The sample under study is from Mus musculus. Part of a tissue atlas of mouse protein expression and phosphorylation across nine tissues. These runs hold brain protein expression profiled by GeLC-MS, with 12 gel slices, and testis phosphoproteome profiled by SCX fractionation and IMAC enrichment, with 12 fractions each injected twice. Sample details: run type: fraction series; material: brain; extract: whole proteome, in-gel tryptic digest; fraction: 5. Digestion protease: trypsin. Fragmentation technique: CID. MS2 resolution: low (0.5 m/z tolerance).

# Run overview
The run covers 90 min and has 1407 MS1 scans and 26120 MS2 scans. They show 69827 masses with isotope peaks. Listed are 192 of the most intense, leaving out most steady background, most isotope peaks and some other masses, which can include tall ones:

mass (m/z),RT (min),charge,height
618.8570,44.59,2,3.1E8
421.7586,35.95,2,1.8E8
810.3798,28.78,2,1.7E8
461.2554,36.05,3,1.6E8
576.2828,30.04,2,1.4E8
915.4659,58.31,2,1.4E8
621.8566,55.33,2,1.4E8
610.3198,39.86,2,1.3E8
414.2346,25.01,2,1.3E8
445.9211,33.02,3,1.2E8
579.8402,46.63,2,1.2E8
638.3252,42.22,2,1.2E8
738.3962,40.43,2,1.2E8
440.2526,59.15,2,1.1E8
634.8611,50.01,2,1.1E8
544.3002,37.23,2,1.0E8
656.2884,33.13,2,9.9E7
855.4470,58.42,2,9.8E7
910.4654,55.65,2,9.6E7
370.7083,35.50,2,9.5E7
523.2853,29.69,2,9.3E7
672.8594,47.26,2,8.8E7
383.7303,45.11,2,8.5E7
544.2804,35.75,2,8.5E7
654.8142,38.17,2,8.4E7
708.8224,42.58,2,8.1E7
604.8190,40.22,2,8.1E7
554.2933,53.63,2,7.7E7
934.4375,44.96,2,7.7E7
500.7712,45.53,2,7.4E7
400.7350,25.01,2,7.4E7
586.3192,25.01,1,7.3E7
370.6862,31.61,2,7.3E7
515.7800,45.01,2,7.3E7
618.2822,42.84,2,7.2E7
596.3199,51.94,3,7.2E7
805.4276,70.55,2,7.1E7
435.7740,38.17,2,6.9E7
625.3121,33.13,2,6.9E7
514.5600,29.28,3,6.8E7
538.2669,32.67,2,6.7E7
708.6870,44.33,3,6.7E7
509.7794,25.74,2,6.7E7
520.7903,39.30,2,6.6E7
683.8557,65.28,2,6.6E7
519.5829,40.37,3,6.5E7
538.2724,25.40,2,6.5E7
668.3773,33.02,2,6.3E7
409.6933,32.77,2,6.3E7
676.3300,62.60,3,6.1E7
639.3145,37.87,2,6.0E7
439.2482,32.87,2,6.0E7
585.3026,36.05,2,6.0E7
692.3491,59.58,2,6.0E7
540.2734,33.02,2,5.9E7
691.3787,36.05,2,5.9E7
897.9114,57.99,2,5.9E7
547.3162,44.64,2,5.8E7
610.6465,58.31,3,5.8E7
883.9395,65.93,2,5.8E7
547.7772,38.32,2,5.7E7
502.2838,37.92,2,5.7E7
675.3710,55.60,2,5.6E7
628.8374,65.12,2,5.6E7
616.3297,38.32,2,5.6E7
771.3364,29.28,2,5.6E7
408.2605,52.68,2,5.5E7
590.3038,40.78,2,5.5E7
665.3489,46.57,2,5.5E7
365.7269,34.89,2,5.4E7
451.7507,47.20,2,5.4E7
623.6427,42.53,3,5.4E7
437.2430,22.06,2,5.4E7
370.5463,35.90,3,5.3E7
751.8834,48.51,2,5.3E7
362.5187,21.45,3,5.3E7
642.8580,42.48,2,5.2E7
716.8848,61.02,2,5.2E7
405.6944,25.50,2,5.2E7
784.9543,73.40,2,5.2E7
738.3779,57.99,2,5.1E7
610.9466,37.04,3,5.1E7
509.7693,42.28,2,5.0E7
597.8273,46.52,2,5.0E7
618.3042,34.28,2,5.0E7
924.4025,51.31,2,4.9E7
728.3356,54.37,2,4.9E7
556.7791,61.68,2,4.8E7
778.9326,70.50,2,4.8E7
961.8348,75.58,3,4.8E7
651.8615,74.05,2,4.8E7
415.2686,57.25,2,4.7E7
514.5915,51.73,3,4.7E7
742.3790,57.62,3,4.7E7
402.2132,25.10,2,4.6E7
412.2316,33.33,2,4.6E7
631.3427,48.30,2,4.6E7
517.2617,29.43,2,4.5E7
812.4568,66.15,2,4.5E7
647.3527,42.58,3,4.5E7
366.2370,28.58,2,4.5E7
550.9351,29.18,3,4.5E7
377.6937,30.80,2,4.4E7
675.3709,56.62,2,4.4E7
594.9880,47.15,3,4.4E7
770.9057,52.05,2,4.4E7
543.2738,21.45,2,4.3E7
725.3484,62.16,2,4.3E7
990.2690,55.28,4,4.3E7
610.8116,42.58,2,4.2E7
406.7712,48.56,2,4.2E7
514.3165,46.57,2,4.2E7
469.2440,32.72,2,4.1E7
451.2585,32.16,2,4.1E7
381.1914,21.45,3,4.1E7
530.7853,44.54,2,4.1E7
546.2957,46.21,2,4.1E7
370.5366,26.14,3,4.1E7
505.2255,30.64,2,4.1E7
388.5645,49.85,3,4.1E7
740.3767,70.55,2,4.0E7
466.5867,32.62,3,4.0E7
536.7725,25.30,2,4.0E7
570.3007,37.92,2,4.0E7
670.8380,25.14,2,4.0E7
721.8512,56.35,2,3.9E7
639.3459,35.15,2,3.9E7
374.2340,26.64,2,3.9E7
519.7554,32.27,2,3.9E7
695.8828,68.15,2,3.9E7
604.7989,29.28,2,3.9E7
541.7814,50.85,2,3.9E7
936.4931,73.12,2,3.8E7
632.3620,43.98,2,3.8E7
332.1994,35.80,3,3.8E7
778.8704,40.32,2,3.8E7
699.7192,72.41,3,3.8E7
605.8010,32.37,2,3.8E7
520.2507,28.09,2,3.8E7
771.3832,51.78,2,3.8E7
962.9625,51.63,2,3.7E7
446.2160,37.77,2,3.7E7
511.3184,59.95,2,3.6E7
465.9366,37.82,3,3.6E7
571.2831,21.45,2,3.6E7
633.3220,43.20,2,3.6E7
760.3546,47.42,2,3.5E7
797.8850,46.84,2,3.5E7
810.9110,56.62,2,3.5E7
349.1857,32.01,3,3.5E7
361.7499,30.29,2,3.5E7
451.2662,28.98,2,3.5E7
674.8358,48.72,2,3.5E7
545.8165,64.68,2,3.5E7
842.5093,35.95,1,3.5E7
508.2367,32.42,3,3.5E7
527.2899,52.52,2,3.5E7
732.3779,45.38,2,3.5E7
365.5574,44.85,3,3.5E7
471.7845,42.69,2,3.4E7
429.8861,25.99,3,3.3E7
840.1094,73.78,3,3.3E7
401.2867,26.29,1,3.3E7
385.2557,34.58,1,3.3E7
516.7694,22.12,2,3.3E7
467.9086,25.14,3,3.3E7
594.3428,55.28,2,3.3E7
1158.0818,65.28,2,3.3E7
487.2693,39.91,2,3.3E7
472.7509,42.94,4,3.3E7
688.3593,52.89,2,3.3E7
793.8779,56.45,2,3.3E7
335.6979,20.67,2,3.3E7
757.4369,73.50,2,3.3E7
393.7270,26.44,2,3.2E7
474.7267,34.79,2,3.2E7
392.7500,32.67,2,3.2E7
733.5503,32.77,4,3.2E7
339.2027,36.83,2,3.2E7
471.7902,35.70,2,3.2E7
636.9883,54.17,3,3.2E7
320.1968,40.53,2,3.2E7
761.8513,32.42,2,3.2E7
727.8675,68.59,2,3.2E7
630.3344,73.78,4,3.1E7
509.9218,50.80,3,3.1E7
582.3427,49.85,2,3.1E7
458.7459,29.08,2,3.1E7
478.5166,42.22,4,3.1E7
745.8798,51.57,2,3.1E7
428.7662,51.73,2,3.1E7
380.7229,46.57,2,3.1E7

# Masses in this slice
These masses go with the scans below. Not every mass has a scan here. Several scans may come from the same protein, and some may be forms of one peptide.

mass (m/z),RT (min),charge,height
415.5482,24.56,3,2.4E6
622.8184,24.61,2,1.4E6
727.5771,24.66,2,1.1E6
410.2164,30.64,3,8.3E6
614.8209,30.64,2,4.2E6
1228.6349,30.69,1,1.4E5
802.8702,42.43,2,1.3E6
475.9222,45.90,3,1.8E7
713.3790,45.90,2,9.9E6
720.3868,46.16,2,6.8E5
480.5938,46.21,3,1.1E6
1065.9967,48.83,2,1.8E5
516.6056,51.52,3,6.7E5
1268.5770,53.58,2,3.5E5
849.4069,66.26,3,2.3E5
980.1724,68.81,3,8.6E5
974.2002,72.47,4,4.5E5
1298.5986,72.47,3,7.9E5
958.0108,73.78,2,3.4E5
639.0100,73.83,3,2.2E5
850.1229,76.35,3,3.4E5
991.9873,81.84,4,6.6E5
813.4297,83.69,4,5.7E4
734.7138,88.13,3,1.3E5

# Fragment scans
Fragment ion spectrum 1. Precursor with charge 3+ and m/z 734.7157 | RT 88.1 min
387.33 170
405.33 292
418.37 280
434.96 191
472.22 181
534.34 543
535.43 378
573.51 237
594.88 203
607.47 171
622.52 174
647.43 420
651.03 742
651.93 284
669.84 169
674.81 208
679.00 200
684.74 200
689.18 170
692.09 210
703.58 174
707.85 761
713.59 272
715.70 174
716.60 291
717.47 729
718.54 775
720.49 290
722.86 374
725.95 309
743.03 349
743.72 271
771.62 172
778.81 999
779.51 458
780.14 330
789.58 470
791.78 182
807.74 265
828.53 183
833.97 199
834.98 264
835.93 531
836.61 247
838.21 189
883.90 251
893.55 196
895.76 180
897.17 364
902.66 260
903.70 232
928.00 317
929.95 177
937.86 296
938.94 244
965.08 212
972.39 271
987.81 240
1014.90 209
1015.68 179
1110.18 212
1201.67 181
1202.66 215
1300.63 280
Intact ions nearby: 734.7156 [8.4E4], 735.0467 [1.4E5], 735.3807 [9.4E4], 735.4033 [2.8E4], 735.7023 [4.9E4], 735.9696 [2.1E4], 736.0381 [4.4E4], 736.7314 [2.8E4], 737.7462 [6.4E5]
Best match: VLVC[+57.0215]GGDGTVGWVLAALEETR - 0.99
Ions assigned: [(778.81, "b16++"), (718.54, "y6+"), (707.85, "b14++"), (651.03, "b13++"), (534.34, "y4+"), (789.58, "y7+"), (647.43, "y5+"), (722.86, "y13++"), (743.03, "b15++"), (405.33, "y3+"), (1300.63, "b13+"), (834.98, "b17++"), (902.66, "y8+"), (1014.90, "b20++"), (1201.67, "b12+"), (387.33, "y3-H2O+")]

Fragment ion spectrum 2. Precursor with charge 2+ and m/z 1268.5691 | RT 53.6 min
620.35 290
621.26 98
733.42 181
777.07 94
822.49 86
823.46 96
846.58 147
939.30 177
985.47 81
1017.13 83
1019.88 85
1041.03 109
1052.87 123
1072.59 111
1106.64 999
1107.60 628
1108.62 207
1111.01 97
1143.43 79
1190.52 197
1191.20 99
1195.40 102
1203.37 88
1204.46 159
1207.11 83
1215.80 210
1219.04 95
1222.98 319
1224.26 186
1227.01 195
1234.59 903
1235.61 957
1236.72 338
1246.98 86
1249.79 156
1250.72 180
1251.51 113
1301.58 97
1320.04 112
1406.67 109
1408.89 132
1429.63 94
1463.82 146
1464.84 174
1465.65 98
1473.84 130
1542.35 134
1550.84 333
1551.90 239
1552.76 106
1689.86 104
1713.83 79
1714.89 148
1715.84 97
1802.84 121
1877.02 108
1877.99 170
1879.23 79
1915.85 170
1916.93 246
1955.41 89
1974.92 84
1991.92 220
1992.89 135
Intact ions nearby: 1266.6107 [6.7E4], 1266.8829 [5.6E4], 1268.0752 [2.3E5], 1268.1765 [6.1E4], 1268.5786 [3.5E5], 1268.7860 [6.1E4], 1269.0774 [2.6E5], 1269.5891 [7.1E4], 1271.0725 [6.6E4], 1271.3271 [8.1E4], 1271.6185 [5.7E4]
Best match: GVNC[+57.0215]IDYYSGGDKPYLISGADDR isolated at M+1 - 0.90
Ions assigned: [(1106.64, "y10+"), (1234.59, "y11+"), (1107.60, "y10+ 13C"), (1550.84, "y15+"), (620.35, "y6+"), (1916.93, "b17+ 13C"), (1551.90, "y15+ 13C"), (1991.92, "y18+"), (733.42, "y7+"), (939.30, "y17++"), (1915.85, "b17+"), (846.58, "y8+"), (1463.82, "y14+"), (1992.89, "y18+ 13C"), (1802.84, "b16+"), (1072.59, "b9+"), (1406.67, "y13+"), (1877.02, "y17+"), (1689.86, "b15+"), (621.26, "y6+ 13C"), (1301.58, "b12+"), (1429.63, "b13+"), (822.49, "b7+"), (1974.92, "y18-NH3+"), (985.47, "b8+"), (1713.83, "y16+")]

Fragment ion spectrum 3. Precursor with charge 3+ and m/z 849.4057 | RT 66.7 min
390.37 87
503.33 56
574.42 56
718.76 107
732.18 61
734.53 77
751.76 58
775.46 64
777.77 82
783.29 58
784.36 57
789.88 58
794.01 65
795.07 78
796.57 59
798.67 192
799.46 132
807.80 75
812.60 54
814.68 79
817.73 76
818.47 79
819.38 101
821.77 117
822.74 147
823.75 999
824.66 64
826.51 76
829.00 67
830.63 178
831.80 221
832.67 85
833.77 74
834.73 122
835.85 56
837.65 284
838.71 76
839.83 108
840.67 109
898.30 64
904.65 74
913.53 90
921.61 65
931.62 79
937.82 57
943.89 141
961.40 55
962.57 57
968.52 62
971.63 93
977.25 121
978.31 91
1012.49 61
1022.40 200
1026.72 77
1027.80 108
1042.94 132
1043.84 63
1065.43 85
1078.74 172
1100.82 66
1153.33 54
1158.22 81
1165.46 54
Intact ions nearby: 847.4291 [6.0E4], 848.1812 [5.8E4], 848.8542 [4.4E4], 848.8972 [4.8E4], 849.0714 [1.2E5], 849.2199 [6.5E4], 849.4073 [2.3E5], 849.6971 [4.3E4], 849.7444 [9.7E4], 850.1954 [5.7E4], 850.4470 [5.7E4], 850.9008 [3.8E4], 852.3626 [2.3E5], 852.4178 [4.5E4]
Best match: IPETMVLELGDGDDGVDGSAAIGTGR isolated at M+1 - 0.90
Ions assigned: [(1022.40, "b21++"), (1078.74, "b22++"), (821.77, "b16++"), (913.53, "b8+"), (390.37, "y4+"), (1065.43, "b10-H2O+"), (1026.72, "b9+"), (904.65, "y10+"), (503.33, "y5+"), (574.42, "y6+")]

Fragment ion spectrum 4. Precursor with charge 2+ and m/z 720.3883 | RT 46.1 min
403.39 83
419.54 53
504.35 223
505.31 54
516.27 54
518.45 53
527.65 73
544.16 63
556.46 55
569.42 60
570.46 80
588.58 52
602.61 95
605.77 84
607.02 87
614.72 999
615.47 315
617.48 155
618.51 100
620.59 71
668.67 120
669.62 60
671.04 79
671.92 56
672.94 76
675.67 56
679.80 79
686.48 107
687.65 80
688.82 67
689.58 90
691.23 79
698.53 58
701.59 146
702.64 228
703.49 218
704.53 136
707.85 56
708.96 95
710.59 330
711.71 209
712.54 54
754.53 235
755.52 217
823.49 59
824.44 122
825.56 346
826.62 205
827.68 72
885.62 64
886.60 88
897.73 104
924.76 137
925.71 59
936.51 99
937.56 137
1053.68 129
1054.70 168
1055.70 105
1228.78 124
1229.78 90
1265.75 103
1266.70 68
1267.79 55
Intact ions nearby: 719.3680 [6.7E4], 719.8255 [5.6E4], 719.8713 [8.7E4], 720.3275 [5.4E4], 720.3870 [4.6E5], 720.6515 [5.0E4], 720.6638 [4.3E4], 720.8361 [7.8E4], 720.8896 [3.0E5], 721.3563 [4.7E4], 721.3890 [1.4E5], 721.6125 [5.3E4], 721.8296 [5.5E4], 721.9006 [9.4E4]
Best match: VIC[+71.0371]EVAHITLDR - 0.90
Ions assigned: [(614.72, "y10++"), (825.56, "y7+"), (615.47, "b5+"), (754.53, "y6+"), (504.35, "y4+"), (826.62, "y7+ 13C"), (617.48, "y5+"), (924.76, "y8+"), (1053.68, "y9+"), (686.48, "b6+"), (1265.75, "b11+"), (936.51, "b8+"), (403.39, "y3+"), (671.04, "y11++"), (1266.70, "b11+ 13C"), (925.71, "y8+ 13C"), (823.49, "b7+"), (516.27, "b4+"), (505.31, "y4+ 13C")]

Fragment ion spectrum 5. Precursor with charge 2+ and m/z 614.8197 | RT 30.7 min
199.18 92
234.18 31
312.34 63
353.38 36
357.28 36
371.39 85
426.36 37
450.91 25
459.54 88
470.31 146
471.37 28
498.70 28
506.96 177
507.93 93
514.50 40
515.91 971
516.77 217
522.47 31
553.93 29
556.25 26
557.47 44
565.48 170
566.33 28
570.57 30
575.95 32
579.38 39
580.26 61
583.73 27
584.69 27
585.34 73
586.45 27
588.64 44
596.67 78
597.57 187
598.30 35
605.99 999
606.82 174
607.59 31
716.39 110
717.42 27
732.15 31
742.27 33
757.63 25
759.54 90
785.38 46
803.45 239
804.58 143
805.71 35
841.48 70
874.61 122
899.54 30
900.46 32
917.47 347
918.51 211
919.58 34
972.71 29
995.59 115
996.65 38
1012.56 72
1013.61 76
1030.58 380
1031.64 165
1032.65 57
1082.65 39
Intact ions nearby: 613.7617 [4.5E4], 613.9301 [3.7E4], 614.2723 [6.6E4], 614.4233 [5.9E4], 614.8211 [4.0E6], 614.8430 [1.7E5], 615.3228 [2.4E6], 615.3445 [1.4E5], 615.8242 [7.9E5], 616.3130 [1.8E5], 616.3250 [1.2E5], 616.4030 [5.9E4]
Best match: VVLNSMDVHSK - 0.99
Ions assigned: [(605.99, "precursor-H2O++"), (515.91, "y9++"), (1030.58, "y9+"), (917.47, "y8+"), (803.45, "y7+"), (918.51, "y8+ 13C"), (506.96, "y9-H2O++"), (565.48, "y10++"), (1031.64, "y9+ 13C"), (470.31, "y4+"), (804.58, "y7+ 13C"), (995.59, "b9+"), (716.39, "y6+"), (199.18, "b2+"), (759.54, "b7+"), (459.54, "y8++"), (371.39, "y3+"), (1013.61, "y9-NH3+"), (585.34, "y5+"), (1012.56, "y9-H2O+"), (841.48, "b8-NH3+"), (312.34, "b3+"), (785.38, "y7-H2O+"), (1082.65, "b10+"), (996.65, "b9+ 13C"), (426.36, "b4+"), (900.46, "y8-NH3+"), (234.18, "y2+"), (899.54, "y8-H2O+"), (471.37, "y4+ 13C"), (586.45, "y5+ 13C"), (717.42, "y6+ 13C")]

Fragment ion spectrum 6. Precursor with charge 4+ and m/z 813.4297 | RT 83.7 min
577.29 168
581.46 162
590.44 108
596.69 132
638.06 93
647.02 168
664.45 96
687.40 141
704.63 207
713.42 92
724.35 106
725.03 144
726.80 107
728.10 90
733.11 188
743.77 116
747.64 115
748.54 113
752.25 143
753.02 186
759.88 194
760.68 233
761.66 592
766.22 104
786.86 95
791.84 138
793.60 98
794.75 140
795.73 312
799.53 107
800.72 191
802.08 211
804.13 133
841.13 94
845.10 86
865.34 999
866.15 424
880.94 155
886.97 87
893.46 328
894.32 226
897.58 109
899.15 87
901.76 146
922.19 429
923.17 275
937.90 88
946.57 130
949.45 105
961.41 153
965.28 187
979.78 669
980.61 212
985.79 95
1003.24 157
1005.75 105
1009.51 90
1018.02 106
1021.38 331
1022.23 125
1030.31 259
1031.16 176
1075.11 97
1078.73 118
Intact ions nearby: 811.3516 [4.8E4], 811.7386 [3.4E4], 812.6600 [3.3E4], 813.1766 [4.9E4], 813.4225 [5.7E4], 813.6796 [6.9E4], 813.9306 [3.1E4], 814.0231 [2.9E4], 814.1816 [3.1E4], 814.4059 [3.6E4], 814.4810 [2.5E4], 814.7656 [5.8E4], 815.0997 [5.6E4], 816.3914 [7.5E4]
Best match: LLNPHQVFELTN[+0.9840]GGPLPGFHLFSQVPSFR isolated at M+1 - 0.55 / something else - 0.45
Ions assigned: [(865.34, "y15++"), (979.78, "y18++"), (761.66, "b14++"), (922.19, "y17++"), (893.46, "y16++"), (1030.31, "y19++"), (949.45, "b8+ or y8-H2O+")]

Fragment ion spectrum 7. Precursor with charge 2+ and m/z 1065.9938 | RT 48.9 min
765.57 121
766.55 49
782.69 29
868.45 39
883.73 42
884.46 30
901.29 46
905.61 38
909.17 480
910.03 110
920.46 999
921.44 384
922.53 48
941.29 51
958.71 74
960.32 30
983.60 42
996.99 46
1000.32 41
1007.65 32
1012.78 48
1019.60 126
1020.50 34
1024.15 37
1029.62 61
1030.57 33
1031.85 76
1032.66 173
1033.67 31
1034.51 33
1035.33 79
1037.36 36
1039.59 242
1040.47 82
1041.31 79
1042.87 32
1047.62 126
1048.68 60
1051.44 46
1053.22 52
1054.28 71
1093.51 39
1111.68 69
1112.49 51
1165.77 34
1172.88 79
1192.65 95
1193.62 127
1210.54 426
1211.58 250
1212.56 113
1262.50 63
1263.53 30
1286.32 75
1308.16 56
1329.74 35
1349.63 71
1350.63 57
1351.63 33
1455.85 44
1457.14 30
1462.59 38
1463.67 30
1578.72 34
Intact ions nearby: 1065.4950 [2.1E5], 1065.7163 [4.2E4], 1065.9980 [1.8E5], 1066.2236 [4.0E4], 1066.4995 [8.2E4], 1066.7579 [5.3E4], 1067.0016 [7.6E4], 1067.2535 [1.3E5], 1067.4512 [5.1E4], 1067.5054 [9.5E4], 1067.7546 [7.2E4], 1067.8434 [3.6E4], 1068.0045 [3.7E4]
Best match: VDVPAADLSDQVPDTDSETR isolated at M+1 - 0.90
Ions assigned: [(920.46, "y8+"), (909.17, "y17++"), (1210.54, "b12+"), (921.44, "y8+ 13C"), (1211.58, "b12+ 13C"), (1193.62, "b12-NH3+"), (1019.60, "y9+"), (1192.65, "b12-H2O+"), (1349.63, "y12+"), (1111.68, "b11+"), (1262.50, "y11+"), (1350.63, "y12+ 13C"), (1112.49, "b11+ 13C"), (983.60, "b10+"), (1093.51, "b11-H2O+"), (868.45, "b9+"), (1462.59, "y13+"), (1020.50, "y9+ 13C"), (1463.67, "y13+ 13C"), (1263.53, "y11+ 13C")]

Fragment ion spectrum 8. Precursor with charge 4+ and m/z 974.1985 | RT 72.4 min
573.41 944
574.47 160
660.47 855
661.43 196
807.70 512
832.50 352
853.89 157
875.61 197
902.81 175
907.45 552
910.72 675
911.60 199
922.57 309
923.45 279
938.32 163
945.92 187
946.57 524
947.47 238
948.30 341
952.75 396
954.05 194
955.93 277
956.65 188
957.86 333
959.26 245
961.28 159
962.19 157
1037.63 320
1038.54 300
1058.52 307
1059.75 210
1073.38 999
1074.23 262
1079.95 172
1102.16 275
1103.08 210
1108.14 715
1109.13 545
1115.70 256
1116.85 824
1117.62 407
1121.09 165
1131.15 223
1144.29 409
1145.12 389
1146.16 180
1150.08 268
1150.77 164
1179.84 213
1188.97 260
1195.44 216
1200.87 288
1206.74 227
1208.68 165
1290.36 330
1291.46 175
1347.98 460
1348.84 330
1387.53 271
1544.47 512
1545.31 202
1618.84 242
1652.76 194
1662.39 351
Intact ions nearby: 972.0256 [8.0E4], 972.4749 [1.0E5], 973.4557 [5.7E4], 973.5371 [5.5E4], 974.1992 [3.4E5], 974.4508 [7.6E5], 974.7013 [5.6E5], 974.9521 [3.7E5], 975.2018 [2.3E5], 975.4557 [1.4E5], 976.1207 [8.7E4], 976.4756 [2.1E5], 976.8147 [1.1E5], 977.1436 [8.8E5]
Best match: EFGISPSDIPFSQGGGSRPDLSPSYDYDDFSPSITR - 0.99
Ions assigned: [(1073.38, "b21++"), (573.41, "y5+"), (660.47, "y6+"), (1116.85, "b22++"), (910.72, "b18++"), (946.57, "b9+"), (807.70, "y7+"), (1544.47, "b29++"), (1347.98, "b26++"), (1290.36, "b25++"), (1037.63, "y9+"), (922.57, "y8+"), (1150.08, "y32+++"), (959.26, "b19++"), (947.47, "b9+ 13C"), (1206.74, "y34+++"), (875.61, "y15++"), (661.43, "y6+ 13C"), (1121.09, "y31+++"), (1208.68, "b24++"), (1150.77, "y20-H2O++"), (574.47, "y5+ 13C")]

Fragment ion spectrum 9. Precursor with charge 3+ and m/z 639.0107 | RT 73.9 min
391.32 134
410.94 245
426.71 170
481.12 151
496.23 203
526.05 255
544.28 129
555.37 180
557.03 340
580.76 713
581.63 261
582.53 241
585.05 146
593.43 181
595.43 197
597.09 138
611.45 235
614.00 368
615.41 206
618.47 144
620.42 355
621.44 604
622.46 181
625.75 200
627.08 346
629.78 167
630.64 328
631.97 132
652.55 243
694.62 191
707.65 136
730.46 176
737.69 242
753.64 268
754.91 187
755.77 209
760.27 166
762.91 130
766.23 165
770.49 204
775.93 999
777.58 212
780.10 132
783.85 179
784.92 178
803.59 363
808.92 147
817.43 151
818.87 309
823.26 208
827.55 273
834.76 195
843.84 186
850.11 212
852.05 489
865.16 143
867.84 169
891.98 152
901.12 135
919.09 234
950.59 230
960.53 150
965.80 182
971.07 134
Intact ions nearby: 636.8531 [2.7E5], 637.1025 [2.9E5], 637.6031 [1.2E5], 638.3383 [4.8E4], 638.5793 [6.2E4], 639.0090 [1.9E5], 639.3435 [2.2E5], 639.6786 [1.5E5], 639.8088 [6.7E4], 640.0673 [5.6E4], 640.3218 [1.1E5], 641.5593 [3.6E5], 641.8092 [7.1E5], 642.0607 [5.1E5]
Best match: SVVQEVLPLFGQQVEDK - 0.90
Ions assigned: [(580.76, "y10++"), (803.59, "y7+"), (557.03, "b10++"), (818.87, "b15-H2O++"), (827.55, "b15++"), (950.59, "y8+"), (965.80, "b9+"), (618.47, "y5+"), (865.16, "y15++"), (391.32, "y3+")]

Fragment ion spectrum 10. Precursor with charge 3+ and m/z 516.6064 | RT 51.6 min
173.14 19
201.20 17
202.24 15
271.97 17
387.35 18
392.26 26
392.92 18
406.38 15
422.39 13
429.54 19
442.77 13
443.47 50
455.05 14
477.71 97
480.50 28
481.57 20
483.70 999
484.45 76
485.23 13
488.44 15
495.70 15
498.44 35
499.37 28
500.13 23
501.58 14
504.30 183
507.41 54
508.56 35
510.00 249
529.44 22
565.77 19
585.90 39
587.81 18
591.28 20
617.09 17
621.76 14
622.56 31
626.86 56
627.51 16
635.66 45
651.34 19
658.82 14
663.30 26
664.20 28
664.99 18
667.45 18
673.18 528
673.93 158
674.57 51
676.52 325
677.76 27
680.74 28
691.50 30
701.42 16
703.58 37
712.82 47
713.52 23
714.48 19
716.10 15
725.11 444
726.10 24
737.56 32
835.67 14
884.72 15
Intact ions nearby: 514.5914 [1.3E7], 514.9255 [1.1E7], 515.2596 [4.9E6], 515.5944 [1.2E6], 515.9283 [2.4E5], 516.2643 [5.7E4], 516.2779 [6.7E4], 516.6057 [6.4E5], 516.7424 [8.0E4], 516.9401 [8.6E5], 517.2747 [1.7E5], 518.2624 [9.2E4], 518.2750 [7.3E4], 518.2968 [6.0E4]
Best match: VPVAHC[+57.0215]FGSLGLYK - 0.99
Ions assigned: [(483.70, "y13+++"), (725.11, "y13++"), (676.52, "y12++"), (504.30, "b5+"), (626.86, "y11++"), (737.56, "y7+"), (664.20, "b6+"), (480.50, "y4+")]

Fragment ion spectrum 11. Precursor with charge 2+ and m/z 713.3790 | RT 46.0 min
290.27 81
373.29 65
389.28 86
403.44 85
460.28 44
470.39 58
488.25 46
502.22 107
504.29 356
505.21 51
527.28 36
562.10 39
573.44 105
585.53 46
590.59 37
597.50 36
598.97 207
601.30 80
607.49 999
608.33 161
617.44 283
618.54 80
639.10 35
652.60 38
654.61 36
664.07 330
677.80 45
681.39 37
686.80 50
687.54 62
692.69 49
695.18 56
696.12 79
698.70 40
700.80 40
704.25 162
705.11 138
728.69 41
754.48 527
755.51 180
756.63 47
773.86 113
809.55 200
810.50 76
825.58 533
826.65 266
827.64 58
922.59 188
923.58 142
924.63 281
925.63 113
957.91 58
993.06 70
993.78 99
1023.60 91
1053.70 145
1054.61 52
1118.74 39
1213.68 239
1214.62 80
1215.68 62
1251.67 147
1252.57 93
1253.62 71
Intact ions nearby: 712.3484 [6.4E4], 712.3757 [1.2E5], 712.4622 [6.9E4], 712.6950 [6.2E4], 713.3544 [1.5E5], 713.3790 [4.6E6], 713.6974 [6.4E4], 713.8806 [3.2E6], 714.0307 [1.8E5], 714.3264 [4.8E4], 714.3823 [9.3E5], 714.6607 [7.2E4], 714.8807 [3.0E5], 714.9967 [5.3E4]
Compared with scan 4, this peptide measures about 14.02 Da lighter. Recurring here: scan 4's y3+, y4+, y5+, y6+, y7+, y8+ and y9+. Shifted by that mass: scan 4's b4+ to 502.22, b5+ to 601.30, b7+ to 809.55, b8+ to 922.59, b11+ to 1251.67.
Best match: VIC[+57.0215]EVAHITLDR - 0.99
Ions assigned: [(607.49, "y10++"), (825.58, "y7+"), (754.48, "y6+"), (504.29, "y4+"), (664.07, "y11++"), (617.44, "y5+"), (924.63, "y8+"), (826.65, "y7+ 13C"), (1213.68, "y10+"), (809.55, "b7+"), (922.59, "b8+"), (755.51, "y6+ 13C"), (1251.67, "b11+"), (1053.70, "y9+"), (923.58, "b8+ 13C"), (925.63, "y8+ 13C"), (502.22, "b4+"), (573.44, "a5+"), (1252.57, "b11+ 13C"), (1023.60, "b9+"), (403.44, "y3+"), (290.27, "y2+"), (1214.62, "y10+ 13C"), (601.30, "b5+"), (618.54, "y5+ 13C"), (810.50, "b7+ 13C"), (373.29, "b3+"), (1054.61, "y9+ 13C"), (505.21, "y4+ 13C"), (1118.74, "b10-H2O+")]

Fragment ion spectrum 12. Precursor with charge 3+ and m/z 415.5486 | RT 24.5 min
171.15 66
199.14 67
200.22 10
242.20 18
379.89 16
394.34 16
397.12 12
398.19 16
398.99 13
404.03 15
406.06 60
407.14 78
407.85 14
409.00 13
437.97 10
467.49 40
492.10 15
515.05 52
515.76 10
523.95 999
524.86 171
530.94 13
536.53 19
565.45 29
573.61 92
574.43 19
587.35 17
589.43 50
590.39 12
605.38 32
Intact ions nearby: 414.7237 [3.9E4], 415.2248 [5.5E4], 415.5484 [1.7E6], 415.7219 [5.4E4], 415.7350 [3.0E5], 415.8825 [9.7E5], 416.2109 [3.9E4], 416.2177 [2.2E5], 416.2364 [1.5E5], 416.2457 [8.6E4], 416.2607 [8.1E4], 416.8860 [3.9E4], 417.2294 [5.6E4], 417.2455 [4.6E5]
Against scan 5, this peptide measures about 16.00 Da heavier. Recurring here: that scan's b2+. Shifted by that mass, divided by the ion's charge: scan 5's y8++ to 467.49, y9++ to 523.95, y10++ to 573.61.
Best match: VVLNSM[+15.9949]DVHSK - 0.90
Ions assigned: [(523.95, "y9++"), (573.61, "y10++"), (199.14, "b2+"), (171.15, "a2+"), (467.49, "y8++")]

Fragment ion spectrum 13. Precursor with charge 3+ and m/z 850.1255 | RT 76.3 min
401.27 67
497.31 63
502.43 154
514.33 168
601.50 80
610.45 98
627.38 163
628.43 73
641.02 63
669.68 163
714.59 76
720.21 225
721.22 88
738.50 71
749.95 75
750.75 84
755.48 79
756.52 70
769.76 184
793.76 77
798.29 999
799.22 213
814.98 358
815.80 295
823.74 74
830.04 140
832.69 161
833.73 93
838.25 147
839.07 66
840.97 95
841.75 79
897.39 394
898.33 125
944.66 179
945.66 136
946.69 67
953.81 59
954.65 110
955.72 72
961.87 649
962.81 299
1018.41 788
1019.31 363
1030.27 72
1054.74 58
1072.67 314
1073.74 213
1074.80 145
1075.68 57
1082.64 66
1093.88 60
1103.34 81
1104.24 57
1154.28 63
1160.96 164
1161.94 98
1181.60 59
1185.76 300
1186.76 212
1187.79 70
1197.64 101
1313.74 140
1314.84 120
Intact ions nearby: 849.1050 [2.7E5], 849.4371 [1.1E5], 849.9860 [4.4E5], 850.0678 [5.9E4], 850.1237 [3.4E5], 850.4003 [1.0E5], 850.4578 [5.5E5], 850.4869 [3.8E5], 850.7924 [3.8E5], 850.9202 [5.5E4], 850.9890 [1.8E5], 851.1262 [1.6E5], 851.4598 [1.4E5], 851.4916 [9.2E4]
Best match: IDDGLLEVVGVTGVVHMGQVQGGLR - 0.99
Ions assigned: [(798.29, "y16++"), (1018.41, "y20++"), (961.87, "y19++"), (897.39, "y18++"), (720.21, "y14++"), (769.76, "y15++"), (514.33, "b5+"), (1160.96, "y23++"), (669.68, "y13++"), (627.38, "b6+"), (954.65, "b9+"), (1103.34, "y22++"), (628.43, "b6+ 13C"), (955.72, "b9+ 13C"), (738.50, "b7-H2O+"), (401.27, "b4+"), (641.02, "y12++"), (1181.60, "y11+")]

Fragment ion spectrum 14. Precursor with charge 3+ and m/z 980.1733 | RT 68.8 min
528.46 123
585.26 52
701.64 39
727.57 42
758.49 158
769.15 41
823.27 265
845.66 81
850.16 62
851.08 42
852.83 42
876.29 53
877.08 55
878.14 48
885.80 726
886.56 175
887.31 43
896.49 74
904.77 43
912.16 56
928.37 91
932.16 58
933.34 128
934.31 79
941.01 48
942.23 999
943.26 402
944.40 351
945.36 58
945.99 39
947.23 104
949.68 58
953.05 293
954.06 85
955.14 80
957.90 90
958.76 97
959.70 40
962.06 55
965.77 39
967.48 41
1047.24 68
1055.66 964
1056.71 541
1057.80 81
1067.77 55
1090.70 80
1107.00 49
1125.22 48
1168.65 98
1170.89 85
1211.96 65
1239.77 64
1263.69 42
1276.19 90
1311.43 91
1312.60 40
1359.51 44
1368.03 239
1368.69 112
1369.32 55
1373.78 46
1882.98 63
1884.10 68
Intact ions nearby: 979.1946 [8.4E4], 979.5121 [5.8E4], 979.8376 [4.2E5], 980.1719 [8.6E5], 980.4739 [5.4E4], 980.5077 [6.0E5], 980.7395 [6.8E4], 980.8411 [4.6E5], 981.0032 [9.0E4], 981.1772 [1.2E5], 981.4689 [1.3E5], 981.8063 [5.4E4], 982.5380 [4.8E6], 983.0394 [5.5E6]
Best match: AYYISEDPKDFQLQ[+0.9840]ALPLSGNAQALGK - 0.45 / AYYISEDPKDFQLQALPLSGNAQALGK isolated at M+1 - 0.35 / AYYISEDPKDFQ[+0.9840]LQALPLSGNAQALGK - 0.10
Ions assigned under the best match: [(942.23, "b16++"), (1055.66, "y11+"), (885.80, "b15++"), (1056.71, "y11+ 13C"), (1368.03, "b25++"), (758.49, "y8+"), (528.46, "y11++"), (1168.65, "y12+"), (958.76, "y10+"), (928.37, "y18-NH3++"), (1311.43, "b24++ or b11-H2O+"), (1276.19, "b23++"), (1170.89, "y22++"), (845.66, "y9+"), (1239.77, "y13+"), (877.08, "b15-H2O++"), (1067.77, "b9+"), (727.57, "b6+"), (959.70, "y10+ 13C"), (701.64, "y7+")]

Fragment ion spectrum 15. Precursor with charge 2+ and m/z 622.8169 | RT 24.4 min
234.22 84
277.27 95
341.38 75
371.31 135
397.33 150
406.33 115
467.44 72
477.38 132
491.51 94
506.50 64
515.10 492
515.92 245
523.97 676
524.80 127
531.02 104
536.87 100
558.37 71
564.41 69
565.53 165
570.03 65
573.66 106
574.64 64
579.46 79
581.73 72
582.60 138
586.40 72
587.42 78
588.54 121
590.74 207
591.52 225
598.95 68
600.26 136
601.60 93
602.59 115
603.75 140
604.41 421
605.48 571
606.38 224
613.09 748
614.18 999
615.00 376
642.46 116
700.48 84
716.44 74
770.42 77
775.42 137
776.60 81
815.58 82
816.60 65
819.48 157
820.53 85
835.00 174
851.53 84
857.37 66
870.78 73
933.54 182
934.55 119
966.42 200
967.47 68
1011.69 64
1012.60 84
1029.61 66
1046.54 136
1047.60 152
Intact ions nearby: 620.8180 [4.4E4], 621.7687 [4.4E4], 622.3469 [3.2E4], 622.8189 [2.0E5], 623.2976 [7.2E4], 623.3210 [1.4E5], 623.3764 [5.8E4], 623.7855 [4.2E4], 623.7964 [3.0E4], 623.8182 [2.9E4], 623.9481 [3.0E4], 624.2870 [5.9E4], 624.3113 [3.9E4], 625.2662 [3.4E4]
Same neutral mass as scan 12, in a different charge state and at about the same time. The peaks in common include scan 12's y8++, y9++ and y10++.
Best match: VVLNSM[+15.9949]DVHSK - 0.99
Ions assigned: [(614.18, "precursor-H2O++"), (523.97, "y9++"), (933.54, "y8+"), (819.48, "y7+"), (775.42, "b7+"), (1046.54, "y9+"), (371.31, "y3+"), (934.55, "y8+ 13C"), (642.46, "b6-H2O+"), (573.66, "y10++"), (820.53, "y7+ 13C"), (234.22, "y2+"), (776.60, "b7+ 13C"), (467.44, "y8++"), (564.41, "y10-H2O++"), (1029.61, "y9-NH3+"), (1011.69, "b9+")]

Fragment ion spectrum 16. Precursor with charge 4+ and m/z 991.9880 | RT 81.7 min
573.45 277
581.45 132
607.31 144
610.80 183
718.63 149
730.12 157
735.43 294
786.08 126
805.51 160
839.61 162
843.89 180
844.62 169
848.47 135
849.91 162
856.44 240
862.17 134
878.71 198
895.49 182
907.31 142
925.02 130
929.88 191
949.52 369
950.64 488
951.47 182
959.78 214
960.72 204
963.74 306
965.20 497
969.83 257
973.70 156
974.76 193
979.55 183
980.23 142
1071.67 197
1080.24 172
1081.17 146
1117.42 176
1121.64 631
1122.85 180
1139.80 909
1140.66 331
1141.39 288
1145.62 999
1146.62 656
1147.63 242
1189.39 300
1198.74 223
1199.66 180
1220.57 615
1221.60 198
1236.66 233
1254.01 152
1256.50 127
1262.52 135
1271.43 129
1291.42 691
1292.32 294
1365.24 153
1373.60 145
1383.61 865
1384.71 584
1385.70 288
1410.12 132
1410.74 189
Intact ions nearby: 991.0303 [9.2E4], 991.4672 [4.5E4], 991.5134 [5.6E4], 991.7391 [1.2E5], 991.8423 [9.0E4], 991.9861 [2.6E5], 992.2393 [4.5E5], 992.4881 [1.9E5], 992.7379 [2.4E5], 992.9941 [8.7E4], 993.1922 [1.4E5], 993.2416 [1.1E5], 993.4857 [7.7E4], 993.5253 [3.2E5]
Best match: EGILQYC[+57.0215]QEVYPELQITNVVEANQPVTIQNWC[+57.0215]K isolated at M+1 - 0.65 / EGILQYC[+57.0215]QEVYPELQITN[+0.9840]VVEANQPVTIQNWC[+57.0215]K - 0.10 / EGILQYC[+57.0215]QEVYPELQ[+0.9840]ITNVVEANQPVTIQNWC[+57.0215]K - 0.10 / something else - 0.15
Ions assigned under the best match: [(1145.62, "y9+"), (1139.80, "b19++"), (1383.61, "b11+"), (1291.42, "y22++"), (1146.62, "y9+ 13C"), (1121.64, "y19++ or b9+"), (1220.57, "b10+"), (1384.71, "b11+ 13C"), (950.64, "y16++"), (949.52, "y7+"), (1189.39, "b20++"), (735.43, "y5+"), (573.45, "y9++"), (1221.60, "b10+ 13C"), (730.12, "y12++"), (973.70, "b16-H2O++"), (607.31, "y4+"), (848.47, "y6+")]

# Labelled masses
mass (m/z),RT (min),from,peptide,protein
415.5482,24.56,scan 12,VVLNSM[+15.9949]DVHSK,a variant or close relative of Sirpa
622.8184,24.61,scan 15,VVLNSM[+15.9949]DVHSK,a variant or close relative of Sirpa
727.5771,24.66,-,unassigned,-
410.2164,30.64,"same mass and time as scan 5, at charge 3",VVLNSMDVHSK,a variant or close relative of Sirpa
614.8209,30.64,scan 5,VVLNSMDVHSK,a variant or close relative of Sirpa
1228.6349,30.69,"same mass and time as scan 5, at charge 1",VVLNSMDVHSK,a variant or close relative of Sirpa
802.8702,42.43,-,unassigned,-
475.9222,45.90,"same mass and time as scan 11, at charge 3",VIC[+57.0215]EVAHITLDR,Sirpa
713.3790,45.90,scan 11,VIC[+57.0215]EVAHITLDR,Sirpa
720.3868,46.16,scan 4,VIC[+71.0371]EVAHITLDR,Sirpa
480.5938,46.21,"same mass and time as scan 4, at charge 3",VIC[+71.0371]EVAHITLDR,Sirpa
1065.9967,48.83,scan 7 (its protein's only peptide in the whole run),VDVPAADLSDQVPDTDSETR isolated at M+1,C3 (rests on one peptide)
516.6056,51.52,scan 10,VPVAHC[+57.0215]FGSLGLYK,Dgkq
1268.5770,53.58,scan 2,GVNC[+57.0215]IDYYSGGDKPYLISGADDR isolated at M+1,Copb2
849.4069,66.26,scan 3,IPETMVLELGDGDDGVDGSAAIGTGR isolated at M+1,Dgkq
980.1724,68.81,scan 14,AYYISEDPKDFQLQ[+0.9840]ALPLSGNAQALGK (uncertain),Dgkq
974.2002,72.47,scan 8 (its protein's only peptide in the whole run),EFGISPSDIPFSQGGGSRPDLSPSYDYDDFSPSITR,Kif2a (rests on one peptide)
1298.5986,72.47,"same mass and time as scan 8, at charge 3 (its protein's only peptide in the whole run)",EFGISPSDIPFSQGGGSRPDLSPSYDYDDFSPSITR,Kif2a (rests on one peptide)
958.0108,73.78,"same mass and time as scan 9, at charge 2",SVVQEVLPLFGQQVEDK,Dgkq
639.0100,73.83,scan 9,SVVQEVLPLFGQQVEDK,Dgkq
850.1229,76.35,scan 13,IDDGLLEVVGVTGVVHMGQVQGGLR,Dgkq
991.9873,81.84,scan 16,EGILQYC[+57.0215]QEVYPELQITNVVEANQPVTIQNWC[+57.0215]K isolated at M+1 (modification uncertain),App
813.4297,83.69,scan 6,LLNPHQVFELTN[+0.9840]GGPLPGFHLFSQVPSFR isolated at M+1 (uncertain),"Dgkq, if the peptide is right"
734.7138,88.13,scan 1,VLVC[+57.0215]GGDGTVGWVLAALEETR,Dgkq

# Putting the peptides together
- Scans 1, 3, 9, 10, 13 and 14: 6 peptides of Diacylglycerol kinase theta (Dgkq, Q6P5E8). These scans cover residues 112-125, 258-283, 331-357, 417-433, 633-653 and 834-858 of its 934 residues. Scan 6 may belong here too.
- Scans 4, 5, 11, 12 and 15: 2 peptides of Tyrosine-protein phosphatase non-receptor type substrate 1 (Sirpa, P97797) or of its close relatives.